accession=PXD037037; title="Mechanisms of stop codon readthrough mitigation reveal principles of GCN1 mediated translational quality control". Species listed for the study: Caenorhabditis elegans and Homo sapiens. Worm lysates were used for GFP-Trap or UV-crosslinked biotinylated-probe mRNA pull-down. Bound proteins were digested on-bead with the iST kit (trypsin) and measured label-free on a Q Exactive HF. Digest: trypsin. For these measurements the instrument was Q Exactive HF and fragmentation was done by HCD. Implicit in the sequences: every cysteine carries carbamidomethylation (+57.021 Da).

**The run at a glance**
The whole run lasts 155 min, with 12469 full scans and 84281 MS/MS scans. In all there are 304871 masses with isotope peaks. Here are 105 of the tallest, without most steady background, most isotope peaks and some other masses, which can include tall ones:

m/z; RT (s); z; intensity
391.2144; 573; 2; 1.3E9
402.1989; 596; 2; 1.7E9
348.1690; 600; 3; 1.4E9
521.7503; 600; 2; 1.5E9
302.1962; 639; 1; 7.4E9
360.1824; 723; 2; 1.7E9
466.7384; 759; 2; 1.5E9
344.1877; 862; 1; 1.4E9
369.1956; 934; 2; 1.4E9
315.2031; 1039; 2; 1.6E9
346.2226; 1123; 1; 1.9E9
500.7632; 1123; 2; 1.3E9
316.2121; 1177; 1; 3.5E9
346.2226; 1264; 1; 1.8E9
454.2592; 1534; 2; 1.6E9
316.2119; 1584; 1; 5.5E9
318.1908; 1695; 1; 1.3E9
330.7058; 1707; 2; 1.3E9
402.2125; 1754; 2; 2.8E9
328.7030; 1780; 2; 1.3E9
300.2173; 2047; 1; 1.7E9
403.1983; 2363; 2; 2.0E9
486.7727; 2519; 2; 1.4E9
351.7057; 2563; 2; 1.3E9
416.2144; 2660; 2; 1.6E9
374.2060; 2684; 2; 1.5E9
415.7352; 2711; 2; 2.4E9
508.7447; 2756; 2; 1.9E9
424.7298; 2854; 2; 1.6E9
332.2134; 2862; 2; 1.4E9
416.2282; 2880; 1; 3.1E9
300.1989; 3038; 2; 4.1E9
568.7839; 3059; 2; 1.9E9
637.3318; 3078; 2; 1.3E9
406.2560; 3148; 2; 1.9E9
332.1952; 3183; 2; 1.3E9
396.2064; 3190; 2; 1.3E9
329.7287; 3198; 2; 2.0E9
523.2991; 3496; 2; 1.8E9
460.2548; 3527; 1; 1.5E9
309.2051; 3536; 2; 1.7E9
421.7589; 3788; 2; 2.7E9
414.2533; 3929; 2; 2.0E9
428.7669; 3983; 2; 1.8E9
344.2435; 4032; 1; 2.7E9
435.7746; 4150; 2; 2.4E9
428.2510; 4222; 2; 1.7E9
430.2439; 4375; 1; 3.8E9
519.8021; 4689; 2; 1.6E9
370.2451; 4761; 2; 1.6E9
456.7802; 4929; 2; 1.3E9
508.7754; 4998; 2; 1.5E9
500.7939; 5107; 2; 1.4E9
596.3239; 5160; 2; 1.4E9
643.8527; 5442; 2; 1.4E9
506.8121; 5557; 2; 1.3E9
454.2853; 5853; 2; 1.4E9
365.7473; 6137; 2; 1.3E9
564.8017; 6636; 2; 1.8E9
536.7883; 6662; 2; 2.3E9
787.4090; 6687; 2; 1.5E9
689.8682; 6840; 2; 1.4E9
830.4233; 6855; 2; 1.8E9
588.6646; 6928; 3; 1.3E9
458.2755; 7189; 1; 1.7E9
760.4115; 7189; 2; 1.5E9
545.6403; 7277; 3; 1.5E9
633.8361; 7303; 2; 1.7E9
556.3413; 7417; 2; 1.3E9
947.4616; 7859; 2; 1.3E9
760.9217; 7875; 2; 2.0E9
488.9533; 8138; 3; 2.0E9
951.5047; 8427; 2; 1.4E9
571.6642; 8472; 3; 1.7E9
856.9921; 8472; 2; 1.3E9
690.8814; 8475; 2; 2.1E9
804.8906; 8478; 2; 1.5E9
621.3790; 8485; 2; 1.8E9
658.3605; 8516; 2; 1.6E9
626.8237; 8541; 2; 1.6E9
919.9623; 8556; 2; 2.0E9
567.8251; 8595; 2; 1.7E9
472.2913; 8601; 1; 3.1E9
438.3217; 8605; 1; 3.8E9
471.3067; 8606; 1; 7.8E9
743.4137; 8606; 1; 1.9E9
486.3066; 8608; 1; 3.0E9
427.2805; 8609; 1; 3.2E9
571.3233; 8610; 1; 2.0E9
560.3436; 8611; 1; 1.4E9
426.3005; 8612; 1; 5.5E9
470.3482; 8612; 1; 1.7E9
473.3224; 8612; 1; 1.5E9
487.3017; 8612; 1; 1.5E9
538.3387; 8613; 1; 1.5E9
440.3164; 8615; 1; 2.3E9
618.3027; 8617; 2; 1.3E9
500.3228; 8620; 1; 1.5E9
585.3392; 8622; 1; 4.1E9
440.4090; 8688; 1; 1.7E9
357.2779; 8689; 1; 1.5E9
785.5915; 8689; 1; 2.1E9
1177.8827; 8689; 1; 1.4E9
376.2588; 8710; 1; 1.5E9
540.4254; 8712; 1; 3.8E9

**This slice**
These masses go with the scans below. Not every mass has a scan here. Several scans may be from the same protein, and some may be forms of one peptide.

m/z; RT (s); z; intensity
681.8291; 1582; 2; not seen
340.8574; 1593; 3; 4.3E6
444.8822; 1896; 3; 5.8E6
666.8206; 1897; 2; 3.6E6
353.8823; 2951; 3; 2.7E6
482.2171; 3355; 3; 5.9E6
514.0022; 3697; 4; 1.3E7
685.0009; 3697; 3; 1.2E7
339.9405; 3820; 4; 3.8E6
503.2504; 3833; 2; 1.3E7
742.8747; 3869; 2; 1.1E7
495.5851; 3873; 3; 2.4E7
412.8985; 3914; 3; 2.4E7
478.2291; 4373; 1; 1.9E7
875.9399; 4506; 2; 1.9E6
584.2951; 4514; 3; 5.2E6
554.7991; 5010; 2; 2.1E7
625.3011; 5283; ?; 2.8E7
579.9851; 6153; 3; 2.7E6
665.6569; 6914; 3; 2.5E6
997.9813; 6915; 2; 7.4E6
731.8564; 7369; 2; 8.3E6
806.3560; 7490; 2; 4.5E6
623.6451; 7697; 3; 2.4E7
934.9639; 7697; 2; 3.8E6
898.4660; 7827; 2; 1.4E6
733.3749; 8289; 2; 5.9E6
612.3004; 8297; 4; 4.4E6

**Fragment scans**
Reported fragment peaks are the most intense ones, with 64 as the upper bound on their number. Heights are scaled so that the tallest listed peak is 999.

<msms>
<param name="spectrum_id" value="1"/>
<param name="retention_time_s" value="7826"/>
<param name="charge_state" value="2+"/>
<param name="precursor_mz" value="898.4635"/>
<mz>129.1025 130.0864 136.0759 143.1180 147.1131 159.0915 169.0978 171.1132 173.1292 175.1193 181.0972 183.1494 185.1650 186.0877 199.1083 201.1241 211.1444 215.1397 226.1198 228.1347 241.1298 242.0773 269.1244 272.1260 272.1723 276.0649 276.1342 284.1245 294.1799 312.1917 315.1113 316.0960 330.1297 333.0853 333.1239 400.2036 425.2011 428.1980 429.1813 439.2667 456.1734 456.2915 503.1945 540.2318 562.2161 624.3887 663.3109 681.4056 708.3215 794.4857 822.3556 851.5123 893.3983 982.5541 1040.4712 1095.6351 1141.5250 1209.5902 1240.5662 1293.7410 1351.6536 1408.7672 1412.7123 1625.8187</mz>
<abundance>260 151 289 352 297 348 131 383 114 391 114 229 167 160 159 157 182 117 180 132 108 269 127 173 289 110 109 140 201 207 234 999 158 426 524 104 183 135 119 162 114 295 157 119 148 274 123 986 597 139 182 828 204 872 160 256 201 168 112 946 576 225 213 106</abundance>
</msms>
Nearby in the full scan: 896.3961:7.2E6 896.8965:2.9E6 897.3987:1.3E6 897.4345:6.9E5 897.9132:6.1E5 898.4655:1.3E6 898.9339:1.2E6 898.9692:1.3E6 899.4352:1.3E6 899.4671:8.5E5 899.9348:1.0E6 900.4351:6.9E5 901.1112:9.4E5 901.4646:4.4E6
Top hit: AVGCDPTIMGIGPAPAIR
Probability: 99%
Protein: 3-ketoacyl-CoA thiolase, mitochondrial (acaa-2, O45552)
Fragment matches: 175.12 [y1], 456.29 [y4], 624.39 [y6], 681.41 [y7], 794.49 [y8], 851.51 [y9], 982.55 [y10], 1095.64 [y11], 1293.74 [y13], 1408.77 [y14], 1625.82 [y16], 171.11 [b2], 228.13 [b3], 503.19 [b5], 439.27 [y4-NH3], 143.12 [a2], 226.12 [int. GPA], 294.18 [int. PTI-H2O], 312.19 [int. PTI], 333.09 [int. GCD]

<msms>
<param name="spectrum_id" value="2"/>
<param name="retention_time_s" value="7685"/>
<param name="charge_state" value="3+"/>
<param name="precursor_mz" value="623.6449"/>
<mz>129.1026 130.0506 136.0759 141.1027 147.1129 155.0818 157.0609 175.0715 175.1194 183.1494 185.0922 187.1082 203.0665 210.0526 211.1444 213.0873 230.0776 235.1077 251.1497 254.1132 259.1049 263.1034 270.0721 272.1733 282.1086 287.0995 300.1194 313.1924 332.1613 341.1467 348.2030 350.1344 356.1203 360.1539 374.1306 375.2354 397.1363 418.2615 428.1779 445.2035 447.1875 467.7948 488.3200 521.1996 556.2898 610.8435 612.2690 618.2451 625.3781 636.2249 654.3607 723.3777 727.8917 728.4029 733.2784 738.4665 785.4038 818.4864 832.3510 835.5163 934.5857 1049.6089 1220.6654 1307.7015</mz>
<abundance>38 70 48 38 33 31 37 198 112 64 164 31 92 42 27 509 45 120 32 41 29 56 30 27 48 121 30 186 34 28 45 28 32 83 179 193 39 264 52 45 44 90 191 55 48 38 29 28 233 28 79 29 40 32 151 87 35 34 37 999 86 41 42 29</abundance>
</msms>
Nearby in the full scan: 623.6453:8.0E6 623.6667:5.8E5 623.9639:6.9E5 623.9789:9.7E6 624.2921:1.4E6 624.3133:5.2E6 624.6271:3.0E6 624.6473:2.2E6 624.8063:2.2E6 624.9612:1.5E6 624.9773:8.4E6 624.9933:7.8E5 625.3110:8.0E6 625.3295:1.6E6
Top hit: DSPDFSGNDVPLHLSIR
Probability: 99%
Protein: 32 kDa beta-galactoside-binding lectin lec-3 (lec-3, Q09581)
Fragment matches: 175.12 [y1], 375.24 [y3], 488.32 [y4], 625.38 [y5], 313.19 [y5^2], 738.47 [y6], 835.52 [y7], 418.26 [y7^2], 934.59 [y8], 467.79 [y8^2], 1049.61 [y9], 1220.67 [y11], 610.84 [y11^2], 1307.70 [y12], 654.36 [y12^2], 727.89 [y13^2], 785.40 [y14^2], 556.29 [y15^3], 203.07 [b2], 300.12 [b3], 818.49 [y7-NH3], 282.11 [b3-H2O], 397.14 [b4-H2O], 175.07 [a2], 183.15 [int. PL-CO], 185.09 [int. SP], 211.14 [int. PL], 213.09 [int. PD], 230.08 [int. ND], 235.11 [int. FS], 251.15 [int. LH], 259.10 [int. SGN], 263.10 [int. DF], 287.10 [int. GND], 348.20 [int. PLH], 350.13 [int. DFS], 360.15 [int. PDF], 374.13 [int. SGND], 447.19 [int. SPDF]

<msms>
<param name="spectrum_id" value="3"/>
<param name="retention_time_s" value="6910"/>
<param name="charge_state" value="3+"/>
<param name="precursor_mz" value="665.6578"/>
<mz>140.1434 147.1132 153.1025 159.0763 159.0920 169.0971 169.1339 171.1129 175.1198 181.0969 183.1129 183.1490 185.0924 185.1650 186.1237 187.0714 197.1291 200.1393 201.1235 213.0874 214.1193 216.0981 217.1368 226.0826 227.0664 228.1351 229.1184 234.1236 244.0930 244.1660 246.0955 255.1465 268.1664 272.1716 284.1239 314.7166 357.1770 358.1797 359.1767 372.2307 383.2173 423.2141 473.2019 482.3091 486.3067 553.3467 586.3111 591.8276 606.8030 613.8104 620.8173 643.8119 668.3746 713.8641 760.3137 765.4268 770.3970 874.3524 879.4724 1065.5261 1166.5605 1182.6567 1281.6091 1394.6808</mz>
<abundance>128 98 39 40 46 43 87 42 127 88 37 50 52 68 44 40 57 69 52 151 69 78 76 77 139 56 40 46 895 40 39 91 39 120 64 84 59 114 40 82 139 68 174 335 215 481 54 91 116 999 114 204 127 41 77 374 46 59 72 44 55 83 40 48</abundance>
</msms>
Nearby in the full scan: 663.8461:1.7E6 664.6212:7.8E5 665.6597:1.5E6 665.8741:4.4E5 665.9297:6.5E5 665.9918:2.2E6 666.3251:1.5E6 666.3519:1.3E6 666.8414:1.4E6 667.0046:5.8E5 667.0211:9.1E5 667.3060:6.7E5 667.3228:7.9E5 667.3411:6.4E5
Top hit: DQIPM(ox)LDTGENPDAPLPR
Probability: 99%
Protein: V-type proton ATPase 116 kDa subunit a 1 (unc-32, P30628)
Fragment matches: 175.12 [y1], 272.17 [y2], 482.31 [y4], 553.35 [y5], 668.37 [y6], 765.43 [y7], 383.22 [y7^2], 879.47 [y8], 1065.53 [y10], 1281.61 [y12], 1394.68 [y13], 244.09 [b2], 357.18 [b3], 255.15 [y2-NH3], 226.08 [b2-H2O], 227.07 [b2-NH3], 216.10 [a2], 159.08 [int. TG], 169.10 [int. AP], 185.09 [int. PD-CO], 187.07 [int. GE], 201.12 [int. LD-CO], 213.09 [int. PD], 229.12 [int. LD], 284.12 [int. PDA], 358.18 [int. IPM(ox)]

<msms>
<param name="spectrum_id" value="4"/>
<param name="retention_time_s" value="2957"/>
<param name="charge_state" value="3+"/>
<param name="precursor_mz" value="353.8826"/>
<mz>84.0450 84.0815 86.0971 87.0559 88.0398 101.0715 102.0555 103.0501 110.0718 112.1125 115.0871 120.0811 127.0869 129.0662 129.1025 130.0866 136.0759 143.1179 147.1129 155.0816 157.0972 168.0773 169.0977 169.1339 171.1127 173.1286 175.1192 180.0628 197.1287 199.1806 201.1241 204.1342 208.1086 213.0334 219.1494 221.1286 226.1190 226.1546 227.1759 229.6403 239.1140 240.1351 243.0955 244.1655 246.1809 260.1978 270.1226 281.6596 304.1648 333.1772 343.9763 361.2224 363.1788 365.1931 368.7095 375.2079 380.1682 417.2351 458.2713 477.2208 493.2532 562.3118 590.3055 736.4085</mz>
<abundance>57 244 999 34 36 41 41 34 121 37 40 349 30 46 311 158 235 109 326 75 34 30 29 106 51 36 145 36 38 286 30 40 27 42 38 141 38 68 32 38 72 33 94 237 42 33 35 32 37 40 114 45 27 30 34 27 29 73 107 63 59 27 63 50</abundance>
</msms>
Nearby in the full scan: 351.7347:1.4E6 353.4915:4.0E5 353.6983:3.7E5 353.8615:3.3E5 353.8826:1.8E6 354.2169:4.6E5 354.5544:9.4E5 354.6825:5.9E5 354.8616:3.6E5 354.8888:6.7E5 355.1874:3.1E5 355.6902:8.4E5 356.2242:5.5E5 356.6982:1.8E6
Top hit: IIPGAHNLPK
Probability: 90%
Protein: Rhodanese domain-containing protein (dhs-30, Q65ZI3)
Fragment matches: 147.11 [y1], 244.17 [y2], 736.41 [y7], 368.71 [y7^2], 417.24 [y8^2], 227.18 [b2], 129.10 [y1-H2O], 130.09 [y1-NH3], 226.15 [y2-H2O], 199.18 [a2], 226.12 [int. PGA], 363.18 [int. PGAH], 365.19 [int. HNL], 380.17 [int. GAHN], 477.22 [int. PGAHN], 590.31 [int. PGAHNL], 84.08 [immonium K-NH3], 86.10 [immonium L/I], 87.06 [immonium N], 110.07 [immonium H]

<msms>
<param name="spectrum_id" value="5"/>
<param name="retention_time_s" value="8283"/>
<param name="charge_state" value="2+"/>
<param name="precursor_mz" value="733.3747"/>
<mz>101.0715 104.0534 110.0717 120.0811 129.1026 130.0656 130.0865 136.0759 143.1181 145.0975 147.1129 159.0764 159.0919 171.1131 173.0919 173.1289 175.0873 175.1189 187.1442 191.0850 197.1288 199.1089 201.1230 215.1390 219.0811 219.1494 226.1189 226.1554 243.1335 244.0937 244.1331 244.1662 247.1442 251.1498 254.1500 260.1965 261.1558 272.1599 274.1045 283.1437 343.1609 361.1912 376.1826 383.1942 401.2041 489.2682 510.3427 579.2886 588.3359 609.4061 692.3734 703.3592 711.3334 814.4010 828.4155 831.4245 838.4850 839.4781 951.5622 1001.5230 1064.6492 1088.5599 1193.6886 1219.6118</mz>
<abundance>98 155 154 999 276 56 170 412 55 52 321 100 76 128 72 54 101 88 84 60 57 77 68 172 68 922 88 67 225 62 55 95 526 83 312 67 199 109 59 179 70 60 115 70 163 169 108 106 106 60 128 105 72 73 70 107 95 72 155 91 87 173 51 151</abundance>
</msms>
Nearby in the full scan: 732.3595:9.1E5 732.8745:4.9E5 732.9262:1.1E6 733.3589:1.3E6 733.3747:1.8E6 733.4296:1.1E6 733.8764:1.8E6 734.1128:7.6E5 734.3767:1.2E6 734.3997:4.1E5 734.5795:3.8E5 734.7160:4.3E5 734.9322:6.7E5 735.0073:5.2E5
Top hit: FVMSGIQDVLDNK
Probability: 99%
Protein: Annexin (nex-2, Q27512)
Fragment matches: 147.11 [y1], 261.16 [y2], 376.18 [y3], 489.27 [y4], 588.34 [y5], 703.36 [y6], 831.42 [y7], 1001.52 [y9], 1088.56 [y10], 247.14 [b2], 129.10 [y1-H2O], 130.09 [y1-NH3], 814.40 [y7-NH3], 219.15 [a2], 143.12 [int. GI-CO], 171.11 [int. GI], 191.09 [int. MS-CO], 219.08 [int. MS], 244.09 [int. QD], 343.16 [int. QDV], 101.07 [immonium Q], 104.05 [immonium M], 120.08 [immonium F]
Another precursor seems to contribute: GTIEILNDVHLIK (2+, m/z 732.93): 159.08 [b2], 260.20 [y2], 272.16 [b3], 401.20 [b4], 510.34 [y4], 609.41 [y5], 951.56 [y8], 1064.65 [y9], 1193.69 [y10]

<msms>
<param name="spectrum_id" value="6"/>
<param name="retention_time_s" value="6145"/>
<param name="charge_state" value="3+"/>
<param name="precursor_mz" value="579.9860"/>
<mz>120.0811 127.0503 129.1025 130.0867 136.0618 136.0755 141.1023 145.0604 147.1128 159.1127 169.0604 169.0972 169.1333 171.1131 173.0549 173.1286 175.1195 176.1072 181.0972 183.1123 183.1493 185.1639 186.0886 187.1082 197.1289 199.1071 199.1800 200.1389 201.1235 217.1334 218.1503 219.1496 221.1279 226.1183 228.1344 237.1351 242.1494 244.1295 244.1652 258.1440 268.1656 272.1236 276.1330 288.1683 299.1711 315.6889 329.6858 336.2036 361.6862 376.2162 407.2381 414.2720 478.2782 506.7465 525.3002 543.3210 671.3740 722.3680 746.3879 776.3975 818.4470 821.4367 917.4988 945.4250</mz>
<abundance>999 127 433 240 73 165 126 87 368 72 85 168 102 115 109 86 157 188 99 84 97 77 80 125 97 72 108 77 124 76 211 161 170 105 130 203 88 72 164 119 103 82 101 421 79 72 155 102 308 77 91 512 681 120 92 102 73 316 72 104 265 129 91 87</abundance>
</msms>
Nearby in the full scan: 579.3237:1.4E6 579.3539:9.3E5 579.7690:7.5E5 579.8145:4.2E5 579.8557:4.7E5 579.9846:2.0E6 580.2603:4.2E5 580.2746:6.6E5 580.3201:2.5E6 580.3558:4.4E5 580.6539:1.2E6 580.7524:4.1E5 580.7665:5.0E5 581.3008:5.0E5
Top hit: VHVAAPM(ox)VVFQEPVAK
Probability: 99%
Protein: Lipid scramblase CLPTM1L (CELE_T13H5.8, Q95QB1)
Fragment matches: 147.11 [y1], 218.15 [y2], 159.11 [y3^2], 414.27 [y4], 543.32 [y5], 671.37 [y6], 818.45 [y7], 237.14 [b2], 336.20 [b3], 407.24 [b4], 478.28 [b5], 288.17 [b6^2], 722.37 [b7], 361.69 [b7^2], 821.44 [b8], 129.10 [y1-H2O], 130.09 [y1-NH3], 200.14 [y2-H2O], 201.12 [y2-NH3], 525.30 [y5-H2O], 141.10 [int. AP-CO], 169.10 [int. AP], 169.13 [int. PV-CO], 171.11 [int. VA], 197.13 [int. PV], 242.15 [int. VAA], 268.17 [int. PVA], 276.13 [int. FQ], 120.08 [immonium F]

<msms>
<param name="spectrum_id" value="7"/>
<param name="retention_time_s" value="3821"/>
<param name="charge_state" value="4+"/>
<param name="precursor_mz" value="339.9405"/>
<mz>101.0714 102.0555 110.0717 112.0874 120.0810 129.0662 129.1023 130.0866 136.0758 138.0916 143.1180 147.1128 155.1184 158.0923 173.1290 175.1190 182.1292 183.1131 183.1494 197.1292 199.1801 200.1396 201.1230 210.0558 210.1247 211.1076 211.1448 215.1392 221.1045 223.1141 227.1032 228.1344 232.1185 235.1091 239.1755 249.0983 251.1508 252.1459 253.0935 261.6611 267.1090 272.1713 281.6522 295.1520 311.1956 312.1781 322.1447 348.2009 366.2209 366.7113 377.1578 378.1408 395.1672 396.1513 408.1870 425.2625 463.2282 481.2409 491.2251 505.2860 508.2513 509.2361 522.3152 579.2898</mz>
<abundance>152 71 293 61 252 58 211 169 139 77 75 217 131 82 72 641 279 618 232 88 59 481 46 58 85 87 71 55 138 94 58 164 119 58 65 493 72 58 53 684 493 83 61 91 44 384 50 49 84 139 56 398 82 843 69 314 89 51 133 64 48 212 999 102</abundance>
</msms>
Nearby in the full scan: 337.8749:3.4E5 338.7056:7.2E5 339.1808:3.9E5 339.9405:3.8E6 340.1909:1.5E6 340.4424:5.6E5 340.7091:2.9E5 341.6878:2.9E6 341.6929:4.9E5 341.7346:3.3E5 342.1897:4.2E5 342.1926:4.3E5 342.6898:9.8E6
Top hit: EHEIVQVPLHR
Probability: 99%
Protein: Calcineurin-interacting protein 2 (cnp-2, Q9U2D6)
Fragment matches: 175.12 [y1], 312.18 [y2], 425.26 [y3], 522.32 [y4], 261.66 [y4^2], 311.20 [y5^2], 267.11 [b2], 396.15 [b3], 509.24 [b4], 158.09 [y1-NH3], 295.15 [y2-NH3], 505.29 [y4-NH3], 366.71 [y6-NH3^2], 249.10 [b2-H2O], 378.14 [b3-H2O], 491.23 [b4-H2O], 102.06 [a1], 481.24 [a4], 183.15 [int. PL-CO], 197.13 [int. VP], 200.14 [int. VQ-CO], 211.14 [int. PL], 228.13 [int. VQ], 251.15 [int. LH], 348.20 [int. PLH], 101.07 [immonium Q], 110.07 [immonium H], 112.09 [immonium R-NH3]

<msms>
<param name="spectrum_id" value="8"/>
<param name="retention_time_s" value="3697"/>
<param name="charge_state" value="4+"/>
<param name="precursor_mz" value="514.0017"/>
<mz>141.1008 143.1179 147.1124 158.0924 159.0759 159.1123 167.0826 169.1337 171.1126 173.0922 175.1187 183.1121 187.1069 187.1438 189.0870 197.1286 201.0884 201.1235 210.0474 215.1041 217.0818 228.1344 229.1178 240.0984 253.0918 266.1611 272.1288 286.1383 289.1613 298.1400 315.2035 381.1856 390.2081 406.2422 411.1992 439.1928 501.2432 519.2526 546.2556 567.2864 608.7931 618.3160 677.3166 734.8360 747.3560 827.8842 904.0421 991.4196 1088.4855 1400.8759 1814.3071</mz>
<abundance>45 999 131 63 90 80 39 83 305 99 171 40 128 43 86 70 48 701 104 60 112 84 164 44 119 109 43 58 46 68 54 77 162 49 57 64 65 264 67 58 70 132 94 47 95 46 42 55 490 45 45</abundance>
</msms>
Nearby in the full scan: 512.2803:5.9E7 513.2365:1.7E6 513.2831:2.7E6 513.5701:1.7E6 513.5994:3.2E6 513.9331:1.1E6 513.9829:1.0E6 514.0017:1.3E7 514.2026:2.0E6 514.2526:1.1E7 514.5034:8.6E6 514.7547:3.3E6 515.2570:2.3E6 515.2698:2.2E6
Top hit: AVDLSVDHKPEDEVETNR
Probability: 99%
Protein: Protein phosphatase ppm-1.G (ppm-1.G, P49595)
Fragment matches: 175.12 [y1], 289.16 [y2], 390.21 [y3], 519.25 [y4], 618.32 [y5], 747.36 [y6], 991.42 [y8], 1088.49 [y9], 608.79 [y10^2], 677.32 [y11^2], 734.84 [y12^2], 827.88 [y14^2], 171.11 [b2], 286.14 [b3], 158.09 [y1-NH3], 501.24 [y4-H2O], 143.12 [a2], 159.11 [int. SV-CO], 183.11 [int. LS-H2O], 187.11 [int. SV], 201.12 [int. LS], 215.10 [int. VD], 229.12 [int. DL], 253.09 [int. DH], 266.16 [int. HK], 381.19 [int. DHK], 439.19 [int. SVDH]

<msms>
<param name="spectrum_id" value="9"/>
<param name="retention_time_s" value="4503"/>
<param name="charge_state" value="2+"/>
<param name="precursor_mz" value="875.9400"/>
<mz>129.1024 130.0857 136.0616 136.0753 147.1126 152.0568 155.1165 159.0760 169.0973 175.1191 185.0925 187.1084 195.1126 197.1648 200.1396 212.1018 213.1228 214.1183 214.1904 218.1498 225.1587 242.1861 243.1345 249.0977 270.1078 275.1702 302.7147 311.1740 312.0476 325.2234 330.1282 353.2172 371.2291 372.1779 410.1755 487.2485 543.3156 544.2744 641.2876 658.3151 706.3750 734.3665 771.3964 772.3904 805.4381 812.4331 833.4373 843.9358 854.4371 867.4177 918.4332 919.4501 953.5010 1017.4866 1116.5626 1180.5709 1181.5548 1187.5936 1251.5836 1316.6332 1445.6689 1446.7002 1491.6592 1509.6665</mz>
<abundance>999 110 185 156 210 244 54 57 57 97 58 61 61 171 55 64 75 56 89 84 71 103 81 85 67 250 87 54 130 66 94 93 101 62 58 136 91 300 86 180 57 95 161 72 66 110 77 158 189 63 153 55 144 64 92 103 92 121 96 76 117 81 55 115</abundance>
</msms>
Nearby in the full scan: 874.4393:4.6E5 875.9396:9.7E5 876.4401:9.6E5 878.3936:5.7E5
Top hit: KIEEAYVM(ox)LNGPDGAK
Probability: 99%
Protein: arginine kinase (argk-1, O45518)
Fragment matches: 147.11 [y1], 218.15 [y2], 275.17 [y3], 487.25 [y5], 544.27 [y6], 658.32 [y7], 771.40 [y8], 918.43 [y9], 1017.49 [y10], 1180.57 [y11], 1251.58 [y12], 1509.67 [y14], 242.19 [b2], 371.23 [b3], 734.37 [b6], 833.44 [b7], 129.10 [y1-H2O], 130.09 [y1-NH3], 200.14 [y2-H2O], 641.29 [y7-NH3], 854.44 [y9-CH4SO], 953.50 [y10-CH4SO], 1116.56 [y11-CH4SO], 1491.66 [y14-H2O], 225.16 [b2-NH3], 353.22 [b3-H2O], 214.19 [a2], 706.38 [a6], 805.44 [a7], 843.94 [p-CH4SO^2], 867.42 [p-NH3^2], 270.11 [int. GPD], 330.13 [int. EEA], 372.18 [int. IEE], 410.18 [int. YVM(ox)], 136.08 [immonium Y]

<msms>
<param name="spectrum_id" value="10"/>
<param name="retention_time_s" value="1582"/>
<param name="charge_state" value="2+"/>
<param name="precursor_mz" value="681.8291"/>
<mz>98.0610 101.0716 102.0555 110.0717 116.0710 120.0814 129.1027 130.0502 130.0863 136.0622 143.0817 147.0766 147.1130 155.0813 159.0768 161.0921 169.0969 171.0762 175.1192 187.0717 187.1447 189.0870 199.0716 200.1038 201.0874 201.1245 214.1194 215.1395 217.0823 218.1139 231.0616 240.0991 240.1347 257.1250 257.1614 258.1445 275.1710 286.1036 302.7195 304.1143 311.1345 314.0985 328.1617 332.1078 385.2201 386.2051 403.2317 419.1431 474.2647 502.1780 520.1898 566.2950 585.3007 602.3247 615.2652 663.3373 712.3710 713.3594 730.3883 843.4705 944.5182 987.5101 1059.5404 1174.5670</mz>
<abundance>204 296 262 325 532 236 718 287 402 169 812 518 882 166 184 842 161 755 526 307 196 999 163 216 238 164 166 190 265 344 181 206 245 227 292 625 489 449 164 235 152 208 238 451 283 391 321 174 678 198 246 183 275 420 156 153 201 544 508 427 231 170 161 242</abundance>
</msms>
Top hit: STDDTLQQAQQK
Probability: 99%
Protein: Alpha-actinin, sarcomeric (atn-1, Q23158)
Fragment matches: 147.11 [y1], 275.17 [y2], 403.23 [y3], 474.26 [y4], 602.32 [y5], 730.39 [y6], 843.47 [y7], 944.52 [y8], 1059.54 [y9], 1174.57 [y10], 189.09 [b2], 304.11 [b3], 419.14 [b4], 520.19 [b5], 129.10 [y1-H2O], 130.09 [y1-NH3], 257.16 [y2-H2O], 258.14 [y2-NH3], 385.22 [y3-H2O], 386.21 [y3-NH3], 585.30 [y5-NH3], 713.36 [y6-NH3], 171.08 [b2-H2O], 286.10 [b3-H2O], 502.18 [b5-H2O], 615.27 [b6-H2O], 161.09 [a2], 187.14 [int. TL-CO], 199.07 [int. TD-H2O], 200.10 [int. QA], 215.14 [int. TL], 217.08 [int. TD], 231.06 [int. DD], 257.13 [int. QQ], 314.10 [int. TDD-H2O], 328.16 [int. QQA], 332.11 [int. TDD], 101.07 [immonium Q]

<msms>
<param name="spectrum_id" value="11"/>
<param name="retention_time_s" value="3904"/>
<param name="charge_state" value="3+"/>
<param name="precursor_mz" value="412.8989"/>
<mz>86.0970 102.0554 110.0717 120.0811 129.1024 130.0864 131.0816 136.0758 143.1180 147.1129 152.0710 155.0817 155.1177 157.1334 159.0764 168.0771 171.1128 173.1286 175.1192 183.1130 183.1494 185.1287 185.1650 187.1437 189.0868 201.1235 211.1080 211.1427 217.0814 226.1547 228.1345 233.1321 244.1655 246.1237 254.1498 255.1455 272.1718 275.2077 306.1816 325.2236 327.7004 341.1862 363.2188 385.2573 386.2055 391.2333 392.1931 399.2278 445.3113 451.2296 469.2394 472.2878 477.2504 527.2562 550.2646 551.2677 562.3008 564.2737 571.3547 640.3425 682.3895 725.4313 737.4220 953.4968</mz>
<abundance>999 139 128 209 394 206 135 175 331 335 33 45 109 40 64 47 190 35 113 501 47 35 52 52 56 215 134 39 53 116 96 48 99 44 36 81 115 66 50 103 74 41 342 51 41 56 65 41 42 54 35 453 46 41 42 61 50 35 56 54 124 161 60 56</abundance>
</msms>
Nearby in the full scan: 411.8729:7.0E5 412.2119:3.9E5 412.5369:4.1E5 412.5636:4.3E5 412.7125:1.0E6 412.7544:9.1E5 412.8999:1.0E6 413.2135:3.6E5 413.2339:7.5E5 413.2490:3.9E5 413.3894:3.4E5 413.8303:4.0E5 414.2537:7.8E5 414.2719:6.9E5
Top hit: LGLSEYEAVKK
Probability: 99%
Protein: arginine kinase (argk-1, O45518)
Fragment matches: 147.11 [y1], 275.21 [y2], 445.31 [y4], 737.42 [y6], 953.50 [y8], 477.25 [y8^2], 562.30 [y10^2], 171.11 [b2], 129.10 [y1-H2O], 130.09 [y1-NH3], 143.12 [a2], 86.10 [immonium L/I], 102.06 [immonium E], 136.08 [immonium Y]

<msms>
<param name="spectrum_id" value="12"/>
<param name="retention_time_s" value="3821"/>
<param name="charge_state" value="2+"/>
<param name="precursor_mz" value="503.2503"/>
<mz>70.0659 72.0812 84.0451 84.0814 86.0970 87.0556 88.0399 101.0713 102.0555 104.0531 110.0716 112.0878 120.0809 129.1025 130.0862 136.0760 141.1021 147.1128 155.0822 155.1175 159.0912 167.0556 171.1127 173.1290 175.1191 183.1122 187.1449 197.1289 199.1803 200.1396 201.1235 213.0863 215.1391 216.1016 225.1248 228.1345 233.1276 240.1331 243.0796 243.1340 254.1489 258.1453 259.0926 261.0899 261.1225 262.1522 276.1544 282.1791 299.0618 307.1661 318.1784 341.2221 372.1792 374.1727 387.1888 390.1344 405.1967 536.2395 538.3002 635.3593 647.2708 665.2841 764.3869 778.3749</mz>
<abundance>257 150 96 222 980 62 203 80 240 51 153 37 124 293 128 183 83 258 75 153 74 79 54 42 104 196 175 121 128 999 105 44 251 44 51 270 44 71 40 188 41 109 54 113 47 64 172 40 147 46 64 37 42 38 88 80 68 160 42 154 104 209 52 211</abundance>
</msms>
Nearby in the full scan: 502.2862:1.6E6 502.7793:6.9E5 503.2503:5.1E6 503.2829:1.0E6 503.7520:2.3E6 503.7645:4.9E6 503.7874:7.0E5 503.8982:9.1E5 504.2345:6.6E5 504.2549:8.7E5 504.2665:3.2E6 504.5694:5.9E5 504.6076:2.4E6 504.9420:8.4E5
Top hit: NLIEMEEK
Probability: 99%
Protein: arginine kinase (argk-1, O45518)
Fragment matches: 147.11 [y1], 276.15 [y2], 405.20 [y3], 536.24 [y4], 665.28 [y5], 778.37 [y6], 228.13 [b2], 341.22 [b3], 129.10 [y1-H2O], 130.09 [y1-NH3], 258.15 [y2-H2O], 387.19 [y3-H2O], 647.27 [y5-H2O], 87.06 [a1], 200.14 [a2], 215.14 [int. IE-CO], 225.12 [int. IE-H2O], 243.08 [int. EM-H2O], 243.13 [int. IE], 259.09 [int. EE], 261.09 [int. EM], 374.17 [int. IEM], 390.13 [int. EME], 84.05 [immonium E-H2O], 84.08 [immonium K-NH3], 86.10 [immonium L/I], 102.06 [immonium E], 104.05 [immonium M]

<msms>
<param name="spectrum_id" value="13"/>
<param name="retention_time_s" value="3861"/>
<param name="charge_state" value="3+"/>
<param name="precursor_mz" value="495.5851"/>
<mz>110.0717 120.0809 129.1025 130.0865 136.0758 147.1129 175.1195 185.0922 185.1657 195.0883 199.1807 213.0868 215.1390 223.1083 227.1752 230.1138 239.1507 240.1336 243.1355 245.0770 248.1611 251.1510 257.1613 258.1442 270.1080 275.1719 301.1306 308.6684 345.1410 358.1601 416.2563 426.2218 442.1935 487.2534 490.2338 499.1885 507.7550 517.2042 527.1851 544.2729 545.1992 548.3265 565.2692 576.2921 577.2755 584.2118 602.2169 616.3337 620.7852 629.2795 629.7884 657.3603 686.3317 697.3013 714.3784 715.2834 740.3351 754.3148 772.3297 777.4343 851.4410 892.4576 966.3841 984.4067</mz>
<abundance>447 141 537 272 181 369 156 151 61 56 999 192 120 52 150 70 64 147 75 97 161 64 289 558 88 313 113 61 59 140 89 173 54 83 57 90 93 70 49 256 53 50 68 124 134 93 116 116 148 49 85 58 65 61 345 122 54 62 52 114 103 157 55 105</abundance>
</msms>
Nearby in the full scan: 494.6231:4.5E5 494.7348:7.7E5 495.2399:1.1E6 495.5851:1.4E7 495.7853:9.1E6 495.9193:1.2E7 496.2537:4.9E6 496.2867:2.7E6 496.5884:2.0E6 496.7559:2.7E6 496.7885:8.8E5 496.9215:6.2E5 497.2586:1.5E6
Top hit: IIEDYHGLGPDQK
Probability: 99%
Protein: arginine kinase (argk-1, O45518)
Fragment matches: 147.11 [y1], 275.17 [y2], 487.25 [y4], 544.27 [y5], 657.36 [y6], 714.38 [y7], 851.44 [y8], 426.22 [y8^2], 507.76 [y9^2], 565.27 [y10^2], 629.79 [y11^2], 686.33 [y12^2], 227.18 [b2], 129.10 [y1-H2O], 130.09 [y1-NH3], 257.16 [y2-H2O], 258.14 [y2-NH3], 620.79 [y11-H2O^2], 199.18 [a2], 185.09 [int. PD-CO], 195.09 [int. HG], 213.09 [int. PD], 215.14 [int. IE-CO], 243.14 [int. IE], 245.08 [int. ED], 270.11 [int. GPD], 301.13 [int. YH], 358.16 [int. IED], 545.20 [int. EDYH], 110.07 [immonium H], 136.08 [immonium Y]

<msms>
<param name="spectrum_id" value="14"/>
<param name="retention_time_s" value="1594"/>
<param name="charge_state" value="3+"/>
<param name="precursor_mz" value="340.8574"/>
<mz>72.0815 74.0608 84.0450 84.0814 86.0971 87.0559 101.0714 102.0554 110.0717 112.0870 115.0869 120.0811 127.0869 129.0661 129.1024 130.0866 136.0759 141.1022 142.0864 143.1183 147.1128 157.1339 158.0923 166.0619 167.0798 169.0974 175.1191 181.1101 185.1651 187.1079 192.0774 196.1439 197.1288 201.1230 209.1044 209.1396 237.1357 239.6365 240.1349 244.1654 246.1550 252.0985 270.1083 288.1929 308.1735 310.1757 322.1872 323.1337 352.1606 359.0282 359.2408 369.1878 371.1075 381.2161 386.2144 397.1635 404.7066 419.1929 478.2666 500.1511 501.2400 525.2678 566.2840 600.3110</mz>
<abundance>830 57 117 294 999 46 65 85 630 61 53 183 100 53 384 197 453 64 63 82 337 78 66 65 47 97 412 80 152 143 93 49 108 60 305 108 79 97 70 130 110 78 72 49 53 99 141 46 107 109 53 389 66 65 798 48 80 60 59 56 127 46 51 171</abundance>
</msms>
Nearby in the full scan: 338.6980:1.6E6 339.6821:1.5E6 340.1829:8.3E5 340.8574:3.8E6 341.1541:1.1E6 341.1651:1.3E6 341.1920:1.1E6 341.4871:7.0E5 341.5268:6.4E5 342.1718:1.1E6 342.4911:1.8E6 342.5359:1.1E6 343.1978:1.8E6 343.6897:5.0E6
Top hit: VLAHVDPNR
Probability: 99%
Protein: Alpha-actinin, sarcomeric (atn-1, Q23158)
Fragment matches: 175.12 [y1], 386.21 [y3], 501.24 [y4], 600.31 [y5], 369.19 [y6^2], 404.71 [y7^2], 158.09 [y1-NH3], 185.17 [a2], 181.11 [int. AH-CO], 209.10 [int. AH], 209.14 [int. HV-CO], 237.14 [int. HV], 308.17 [int. AHV], 322.19 [int. LAH], 352.16 [int. HVD], 72.08 [immonium V], 86.10 [immonium L/I], 87.06 [immonium N], 110.07 [immonium H], 112.09 [immonium R-NH3]

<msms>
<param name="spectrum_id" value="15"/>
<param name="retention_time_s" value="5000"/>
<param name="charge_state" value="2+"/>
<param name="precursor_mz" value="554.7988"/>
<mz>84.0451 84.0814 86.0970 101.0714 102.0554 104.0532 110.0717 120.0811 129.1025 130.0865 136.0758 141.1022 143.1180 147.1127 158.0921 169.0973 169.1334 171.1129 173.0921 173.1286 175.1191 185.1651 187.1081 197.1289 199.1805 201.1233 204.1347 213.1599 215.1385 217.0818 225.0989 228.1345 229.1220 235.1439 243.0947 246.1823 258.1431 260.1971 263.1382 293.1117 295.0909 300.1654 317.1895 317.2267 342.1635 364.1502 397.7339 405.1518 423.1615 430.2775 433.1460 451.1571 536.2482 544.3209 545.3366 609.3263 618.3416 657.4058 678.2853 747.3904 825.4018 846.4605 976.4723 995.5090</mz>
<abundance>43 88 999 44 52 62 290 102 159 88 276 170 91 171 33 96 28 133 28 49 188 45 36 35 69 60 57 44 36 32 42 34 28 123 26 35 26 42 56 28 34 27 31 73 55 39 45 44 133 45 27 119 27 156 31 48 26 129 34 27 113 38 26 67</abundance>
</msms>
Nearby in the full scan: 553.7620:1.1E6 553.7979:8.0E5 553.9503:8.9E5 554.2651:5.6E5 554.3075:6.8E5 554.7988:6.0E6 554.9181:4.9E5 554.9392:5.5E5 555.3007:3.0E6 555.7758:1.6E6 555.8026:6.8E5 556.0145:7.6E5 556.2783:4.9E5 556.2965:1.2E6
Against scan 11, this peptide measures about 128.09 Da lighter. The peaks in common include scan 11's b2 and y1. Shifted by that mass: scan 11's y6 to 609.33 (y5 here), y8 to 825.40 (y7 here).
Top hit: LGLSEYEAVK
Probability: 99%
Protein: arginine kinase (argk-1, O45518)
Fragment matches: 147.11 [y1], 246.18 [y2], 609.33 [y5], 825.40 [y7], 995.51 [y9], 171.11 [b2], 129.10 [y1-H2O], 130.09 [y1-NH3], 143.12 [a2], 364.15 [int. YEA], 84.05 [immonium E-H2O], 84.08 [immonium K-NH3], 86.10 [immonium L/I], 102.06 [immonium E], 136.08 [immonium Y]

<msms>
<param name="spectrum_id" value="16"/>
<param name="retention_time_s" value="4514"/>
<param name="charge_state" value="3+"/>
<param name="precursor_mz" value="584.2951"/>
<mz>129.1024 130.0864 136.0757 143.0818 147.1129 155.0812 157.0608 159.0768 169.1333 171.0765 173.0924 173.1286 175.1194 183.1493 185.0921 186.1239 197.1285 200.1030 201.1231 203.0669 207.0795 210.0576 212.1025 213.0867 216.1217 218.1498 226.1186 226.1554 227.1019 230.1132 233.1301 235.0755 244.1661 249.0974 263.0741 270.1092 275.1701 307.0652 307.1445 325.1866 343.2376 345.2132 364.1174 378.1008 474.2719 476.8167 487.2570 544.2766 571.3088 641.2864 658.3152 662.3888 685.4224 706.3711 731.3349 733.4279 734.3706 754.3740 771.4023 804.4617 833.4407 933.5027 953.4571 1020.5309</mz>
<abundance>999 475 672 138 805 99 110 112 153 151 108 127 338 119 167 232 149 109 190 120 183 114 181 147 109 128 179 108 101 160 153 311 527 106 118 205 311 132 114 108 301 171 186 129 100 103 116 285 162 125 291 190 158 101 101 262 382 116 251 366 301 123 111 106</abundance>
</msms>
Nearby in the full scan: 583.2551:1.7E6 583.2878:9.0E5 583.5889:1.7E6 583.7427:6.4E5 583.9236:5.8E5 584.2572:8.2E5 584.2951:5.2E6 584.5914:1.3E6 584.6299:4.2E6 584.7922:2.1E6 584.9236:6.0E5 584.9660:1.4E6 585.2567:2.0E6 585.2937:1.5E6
Same neutral mass as scan 9, at another charge and at about the same time. Recurring here: that scan's b7, y1, y2, y3, y5, y6, y7 and y8.
Top hit: KIEEAYVM(ox)LNGPDGAK
Probability: 99%
Protein: arginine kinase (argk-1, O45518)
Fragment matches: 147.11 [y1], 218.15 [y2], 275.17 [y3], 487.26 [y5], 544.28 [y6], 658.32 [y7], 771.40 [y8], 571.31 [b5], 734.37 [b6], 833.44 [b7], 129.10 [y1-H2O], 130.09 [y1-NH3], 201.12 [y2-NH3], 641.29 [y7-NH3], 754.37 [y8-NH3], 343.24 [a3], 270.11 [int. GPD], 136.08 [immonium Y]

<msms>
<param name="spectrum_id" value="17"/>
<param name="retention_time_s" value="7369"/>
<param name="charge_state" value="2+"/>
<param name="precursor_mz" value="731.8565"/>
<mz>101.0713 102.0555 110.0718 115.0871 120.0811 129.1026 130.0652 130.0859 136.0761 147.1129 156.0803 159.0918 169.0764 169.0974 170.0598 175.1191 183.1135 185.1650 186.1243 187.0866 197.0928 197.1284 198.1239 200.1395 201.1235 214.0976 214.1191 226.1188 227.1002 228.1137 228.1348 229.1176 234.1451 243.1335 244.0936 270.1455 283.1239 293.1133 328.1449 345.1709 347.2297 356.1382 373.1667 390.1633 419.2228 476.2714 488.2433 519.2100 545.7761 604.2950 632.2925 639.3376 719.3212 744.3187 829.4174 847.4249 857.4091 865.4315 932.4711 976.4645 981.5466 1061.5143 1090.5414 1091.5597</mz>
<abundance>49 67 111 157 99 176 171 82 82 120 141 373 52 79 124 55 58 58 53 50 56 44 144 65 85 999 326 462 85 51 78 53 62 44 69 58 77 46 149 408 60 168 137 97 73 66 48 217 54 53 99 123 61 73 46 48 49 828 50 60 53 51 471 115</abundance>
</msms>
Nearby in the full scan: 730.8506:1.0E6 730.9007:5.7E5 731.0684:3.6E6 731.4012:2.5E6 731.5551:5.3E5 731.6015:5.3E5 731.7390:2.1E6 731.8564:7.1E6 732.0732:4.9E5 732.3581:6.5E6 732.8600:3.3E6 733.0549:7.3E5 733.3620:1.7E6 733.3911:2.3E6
Top hit: WWPQPEYELSK
Probability: 99%
Protein: Large ribosomal subunit protein uL14m (CELE_F45E12.5, Q20430)
Fragment matches: 147.11 [y1], 234.15 [y2], 347.23 [y3], 476.27 [y4], 639.34 [y5], 865.43 [y7], 1090.54 [y9], 545.78 [y9^2], 373.17 [b2], 129.10 [y1-H2O], 130.09 [y1-NH3], 847.42 [y7-H2O], 976.46 [y8-NH3], 488.24 [y8-H2O^2], 345.17 [a2], 390.16 [int. PEY], 519.21 [int. PEYE], 632.29 [int. PEYEL], 719.32 [int. PEYELS], 744.32 [int. PQPEYE], 101.07 [immonium Q], 102.06 [immonium E], 136.08 [immonium Y], 159.09 [immonium W]

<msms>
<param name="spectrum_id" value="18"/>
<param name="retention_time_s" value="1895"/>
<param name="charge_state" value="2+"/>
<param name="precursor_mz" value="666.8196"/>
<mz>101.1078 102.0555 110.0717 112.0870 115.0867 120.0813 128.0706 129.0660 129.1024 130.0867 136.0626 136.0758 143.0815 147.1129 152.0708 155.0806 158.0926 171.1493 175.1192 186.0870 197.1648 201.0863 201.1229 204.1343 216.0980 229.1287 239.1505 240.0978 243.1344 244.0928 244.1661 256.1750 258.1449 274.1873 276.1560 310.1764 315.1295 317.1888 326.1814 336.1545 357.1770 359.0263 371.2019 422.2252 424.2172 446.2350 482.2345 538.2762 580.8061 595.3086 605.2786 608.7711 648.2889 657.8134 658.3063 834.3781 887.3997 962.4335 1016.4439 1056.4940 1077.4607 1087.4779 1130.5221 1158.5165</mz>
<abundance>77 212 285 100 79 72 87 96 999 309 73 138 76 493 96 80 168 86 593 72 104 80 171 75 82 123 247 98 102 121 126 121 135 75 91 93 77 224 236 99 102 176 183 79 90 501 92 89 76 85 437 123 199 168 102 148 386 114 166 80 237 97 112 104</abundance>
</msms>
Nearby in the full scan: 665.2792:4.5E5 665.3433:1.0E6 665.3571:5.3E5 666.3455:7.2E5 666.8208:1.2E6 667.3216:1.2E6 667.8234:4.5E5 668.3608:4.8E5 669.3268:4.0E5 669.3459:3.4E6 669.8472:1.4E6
Top hit: VRDQWSDEAAR
Probability: 99%
Protein: Large ribosomal subunit protein mL51 (mrpl-51, Q22438)
Fragment matches: 175.12 [y1], 317.19 [y3], 446.24 [y4], 648.29 [y6], 834.38 [y7], 962.43 [y8], 1077.46 [y9], 256.18 [b2], 371.20 [b3], 887.40 [b7], 1016.44 [b8], 1087.48 [b9], 1158.52 [b10], 158.09 [y1-NH3], 229.13 [y2-NH3], 608.77 [y10-NH3^2], 239.15 [b2-NH3], 482.23 [b4-NH3], 1130.52 [a10], 657.81 [p-H2O^2], 658.31 [p-NH3^2], 102.06 [immonium E], 112.09 [immonium R-NH3]

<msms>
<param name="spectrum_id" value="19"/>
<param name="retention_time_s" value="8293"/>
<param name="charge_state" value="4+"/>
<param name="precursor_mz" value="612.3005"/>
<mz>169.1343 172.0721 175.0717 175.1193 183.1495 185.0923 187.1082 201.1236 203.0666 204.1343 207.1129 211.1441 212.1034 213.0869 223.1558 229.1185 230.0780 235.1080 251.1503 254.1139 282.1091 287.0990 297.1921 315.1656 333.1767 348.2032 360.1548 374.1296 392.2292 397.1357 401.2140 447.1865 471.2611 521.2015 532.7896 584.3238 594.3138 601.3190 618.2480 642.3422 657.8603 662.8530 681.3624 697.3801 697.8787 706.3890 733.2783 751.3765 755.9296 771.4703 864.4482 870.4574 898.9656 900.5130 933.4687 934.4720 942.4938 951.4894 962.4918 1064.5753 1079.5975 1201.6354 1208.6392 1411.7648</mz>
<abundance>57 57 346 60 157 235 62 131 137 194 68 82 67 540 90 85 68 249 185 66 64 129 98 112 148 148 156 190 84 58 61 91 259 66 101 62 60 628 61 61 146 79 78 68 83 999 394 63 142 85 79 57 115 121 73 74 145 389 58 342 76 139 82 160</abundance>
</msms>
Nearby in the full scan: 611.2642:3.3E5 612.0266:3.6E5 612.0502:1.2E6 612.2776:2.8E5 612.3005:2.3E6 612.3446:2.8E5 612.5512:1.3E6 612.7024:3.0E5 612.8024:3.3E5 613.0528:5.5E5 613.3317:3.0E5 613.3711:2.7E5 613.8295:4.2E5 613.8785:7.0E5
Top hit: DSPDFSGNDVPLHLSIRFDEGK picked at isotope +1
Probability: 99%
Protein: 32 kDa beta-galactoside-binding lectin lec-3 (lec-3, Q09581)
Fragment matches: 204.13 [y2], 333.18 [y3], 751.38 [y6], 864.45 [y7], 951.49 [y8], 1064.58 [y9], 532.79 [y9^2], 1201.64 [y10], 601.32 [y10^2], 401.21 [y10^3], 657.86 [y11^2], 1411.76 [y12], 706.39 [y12^2], 471.26 [y12^3], 755.93 [y13^2], 870.46 [y15^2], 898.97 [y16^2], 942.49 [y17^2], 203.07 [b2], 187.11 [y2-NH3], 315.17 [y3-H2O], 933.47 [y8-H2O], 934.47 [y8-NH3], 697.38 [y12-H2O^2], 697.88 [y12-NH3^2], 282.11 [b3-H2O], 397.14 [b4-H2O], 175.07 [a2], 172.07 [int. GN], 183.15 [int. PL-CO], 185.09 [int. SP], 201.12 [int. LS], 207.11 [int. FS-CO], 211.14 [int. PL], 213.09 [int. PD], 223.16 [int. LH-CO], 230.08 [int. ND], 235.11 [int. FS], 251.15 [int. LH], 287.10 [int. GND], 348.20 [int. PLH], 360.15 [int. PDF], 374.13 [int. SGND], 447.19 [int. SPDF], 618.25 [int. PDFSGN]

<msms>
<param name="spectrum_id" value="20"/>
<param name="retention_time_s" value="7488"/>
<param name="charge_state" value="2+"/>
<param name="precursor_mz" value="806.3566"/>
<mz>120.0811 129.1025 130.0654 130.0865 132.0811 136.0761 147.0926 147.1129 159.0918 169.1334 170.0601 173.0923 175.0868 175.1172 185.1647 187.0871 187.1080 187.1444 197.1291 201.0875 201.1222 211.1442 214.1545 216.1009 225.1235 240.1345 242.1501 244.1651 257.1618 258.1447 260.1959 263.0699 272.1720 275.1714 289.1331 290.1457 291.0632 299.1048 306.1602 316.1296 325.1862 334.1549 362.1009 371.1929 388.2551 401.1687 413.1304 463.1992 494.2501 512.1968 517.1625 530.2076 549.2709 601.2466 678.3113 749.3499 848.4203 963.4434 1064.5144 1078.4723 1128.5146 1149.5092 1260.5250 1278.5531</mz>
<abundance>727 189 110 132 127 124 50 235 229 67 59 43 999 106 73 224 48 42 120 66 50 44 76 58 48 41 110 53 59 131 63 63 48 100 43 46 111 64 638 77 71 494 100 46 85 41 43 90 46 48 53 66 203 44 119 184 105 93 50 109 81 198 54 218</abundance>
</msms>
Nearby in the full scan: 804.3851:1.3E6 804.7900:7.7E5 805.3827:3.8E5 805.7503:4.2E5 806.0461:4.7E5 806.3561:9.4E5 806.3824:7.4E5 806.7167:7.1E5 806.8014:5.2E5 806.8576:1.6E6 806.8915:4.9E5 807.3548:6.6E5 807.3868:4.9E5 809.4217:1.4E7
Top hit: FWEADDVAECLQ(deam)K
Probability: 25%
Protein: Protein phosphatase ppm-1.G (ppm-1.G, P49595), if the peptide is right
Fragment matches: 147.11 [y1], 549.27 [y4], 678.31 [y5], 749.35 [y6], 848.42 [y7], 963.44 [y8], 1078.47 [y9], 1149.51 [y10], 1278.55 [y11], 334.15 [b2], 463.20 [b3], 129.10 [y1-H2O], 130.09 [y1-NH3], 258.14 [y2-H2O], 306.16 [a2], 173.09 [int. EA-CO], 201.09 [int. EA], 316.13 [int. WE], 401.17 [int. ADDV], 120.08 [immonium F], 159.09 [immonium W]

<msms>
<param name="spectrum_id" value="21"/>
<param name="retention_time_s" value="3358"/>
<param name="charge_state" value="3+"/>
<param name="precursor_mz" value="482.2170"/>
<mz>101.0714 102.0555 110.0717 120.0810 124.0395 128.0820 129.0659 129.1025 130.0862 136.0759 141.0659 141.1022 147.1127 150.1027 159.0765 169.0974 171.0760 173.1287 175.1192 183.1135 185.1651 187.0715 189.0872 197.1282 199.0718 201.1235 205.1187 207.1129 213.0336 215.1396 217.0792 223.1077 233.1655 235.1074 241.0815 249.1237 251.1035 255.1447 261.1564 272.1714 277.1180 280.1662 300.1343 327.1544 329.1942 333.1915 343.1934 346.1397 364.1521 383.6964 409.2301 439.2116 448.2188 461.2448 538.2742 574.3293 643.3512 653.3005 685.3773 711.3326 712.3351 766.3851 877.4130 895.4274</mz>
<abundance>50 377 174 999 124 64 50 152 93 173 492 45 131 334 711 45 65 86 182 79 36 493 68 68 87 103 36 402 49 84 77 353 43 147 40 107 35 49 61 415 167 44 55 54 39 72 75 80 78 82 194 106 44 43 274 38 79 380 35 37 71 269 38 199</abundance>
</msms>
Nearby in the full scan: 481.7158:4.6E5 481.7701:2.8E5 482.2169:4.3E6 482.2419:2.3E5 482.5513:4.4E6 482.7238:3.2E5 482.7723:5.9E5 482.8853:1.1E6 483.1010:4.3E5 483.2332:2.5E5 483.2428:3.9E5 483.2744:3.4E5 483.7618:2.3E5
Top hit: GEESFEIDEHPR
Probability: 99%
Protein: 3-ketoacyl-CoA thiolase, mitochondrial (acaa-2, O45552)
Fragment matches: 175.12 [y1], 272.17 [y2], 409.23 [y3], 205.12 [y3^2], 538.27 [y4], 653.30 [y5], 327.15 [y5^2], 766.39 [y6], 383.70 [y6^2], 895.43 [y7], 448.22 [y7^2], 187.07 [b2], 255.14 [y2-NH3], 877.41 [y7-H2O], 439.21 [y7-H2O^2], 159.08 [a2], 207.11 [int. SF-CO], 235.11 [int. SF], 249.12 [int. FE-CO], 277.12 [int. FE], 346.14 [int. ESF-H2O], 364.15 [int. ESF], 102.06 [immonium E], 110.07 [immonium H], 120.08 [immonium F]

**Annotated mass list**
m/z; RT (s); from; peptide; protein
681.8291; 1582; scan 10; STDDTLQQAQQK; atn-1
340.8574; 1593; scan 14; VLAHVDPNR; atn-1
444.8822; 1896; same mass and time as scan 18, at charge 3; VRDQWSDEAAR; mrpl-51
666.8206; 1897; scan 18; VRDQWSDEAAR; mrpl-51
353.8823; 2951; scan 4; IIPGAHNLPK; dhs-30
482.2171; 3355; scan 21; GEESFEIDEHPR; acaa-2
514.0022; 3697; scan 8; AVDLSVDHKPEDEVETNR; ppm-1.G
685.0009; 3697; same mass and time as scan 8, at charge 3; AVDLSVDHKPEDEVETNR; ppm-1.G
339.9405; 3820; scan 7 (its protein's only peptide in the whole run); EHEIVQVPLHR; cnp-2 (rests on one peptide)
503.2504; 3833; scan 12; NLIEMEEK; argk-1
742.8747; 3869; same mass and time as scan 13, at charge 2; IIEDYHGLGPDQK; argk-1
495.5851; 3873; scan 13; IIEDYHGLGPDQK; argk-1
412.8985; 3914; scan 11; LGLSEYEAVKK; argk-1
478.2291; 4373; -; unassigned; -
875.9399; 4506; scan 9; KIEEAYVM(ox)LNGPDGAK; argk-1
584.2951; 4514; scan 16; KIEEAYVM(ox)LNGPDGAK; argk-1
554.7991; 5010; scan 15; LGLSEYEAVK; argk-1
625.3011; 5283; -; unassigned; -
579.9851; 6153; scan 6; VHVAAPM(ox)VVFQEPVAK; Lipid scramblase CLPTM1L (Q95QB1)
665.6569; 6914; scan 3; DQIPM(ox)LDTGENPDAPLPR; unc-32
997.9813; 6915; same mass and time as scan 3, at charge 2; DQIPM(ox)LDTGENPDAPLPR; unc-32
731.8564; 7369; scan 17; WWPQPEYELSK; Large ribosomal subunit protein uL14m (Q20430)
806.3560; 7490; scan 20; FWEADDVAECLQ(deam)K (only a guess); ppm-1.G, if the peptide is right
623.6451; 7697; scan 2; DSPDFSGNDVPLHLSIR; lec-3
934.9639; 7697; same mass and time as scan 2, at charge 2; DSPDFSGNDVPLHLSIR; lec-3
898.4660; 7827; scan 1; AVGCDPTIMGIGPAPAIR; acaa-2
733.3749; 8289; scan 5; FVMSGIQDVLDNK; nex-2
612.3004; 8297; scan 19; DSPDFSGNDVPLHLSIRFDEGK picked at isotope +1; lec-3

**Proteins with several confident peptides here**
- Scans 1 and 21: 2 peptides of 3-ketoacyl-CoA thiolase, mitochondrial (acaa-2, O45552). These scans cover residues 212-223 and 282-299 of its 394 residues.
- Scans 2 and 19: 2 peptides of 32 kDa beta-galactoside-binding lectin lec-3 (lec-3, Q09581). These scans cover residues 45-66 of its 297 residues.
- Scans 9, 11, 12, 13, 15 and 16: 5 peptides of arginine kinase (argk-1, O45518). These scans cover residues 21-36, 99-111, 346-356 and 363-370 of its 372 residues.
- Scans 10 and 14: 2 peptides of Alpha-actinin, sarcomeric (atn-1, Q23158). These scans cover residues 332-343 and 826-834 of its 920 residues.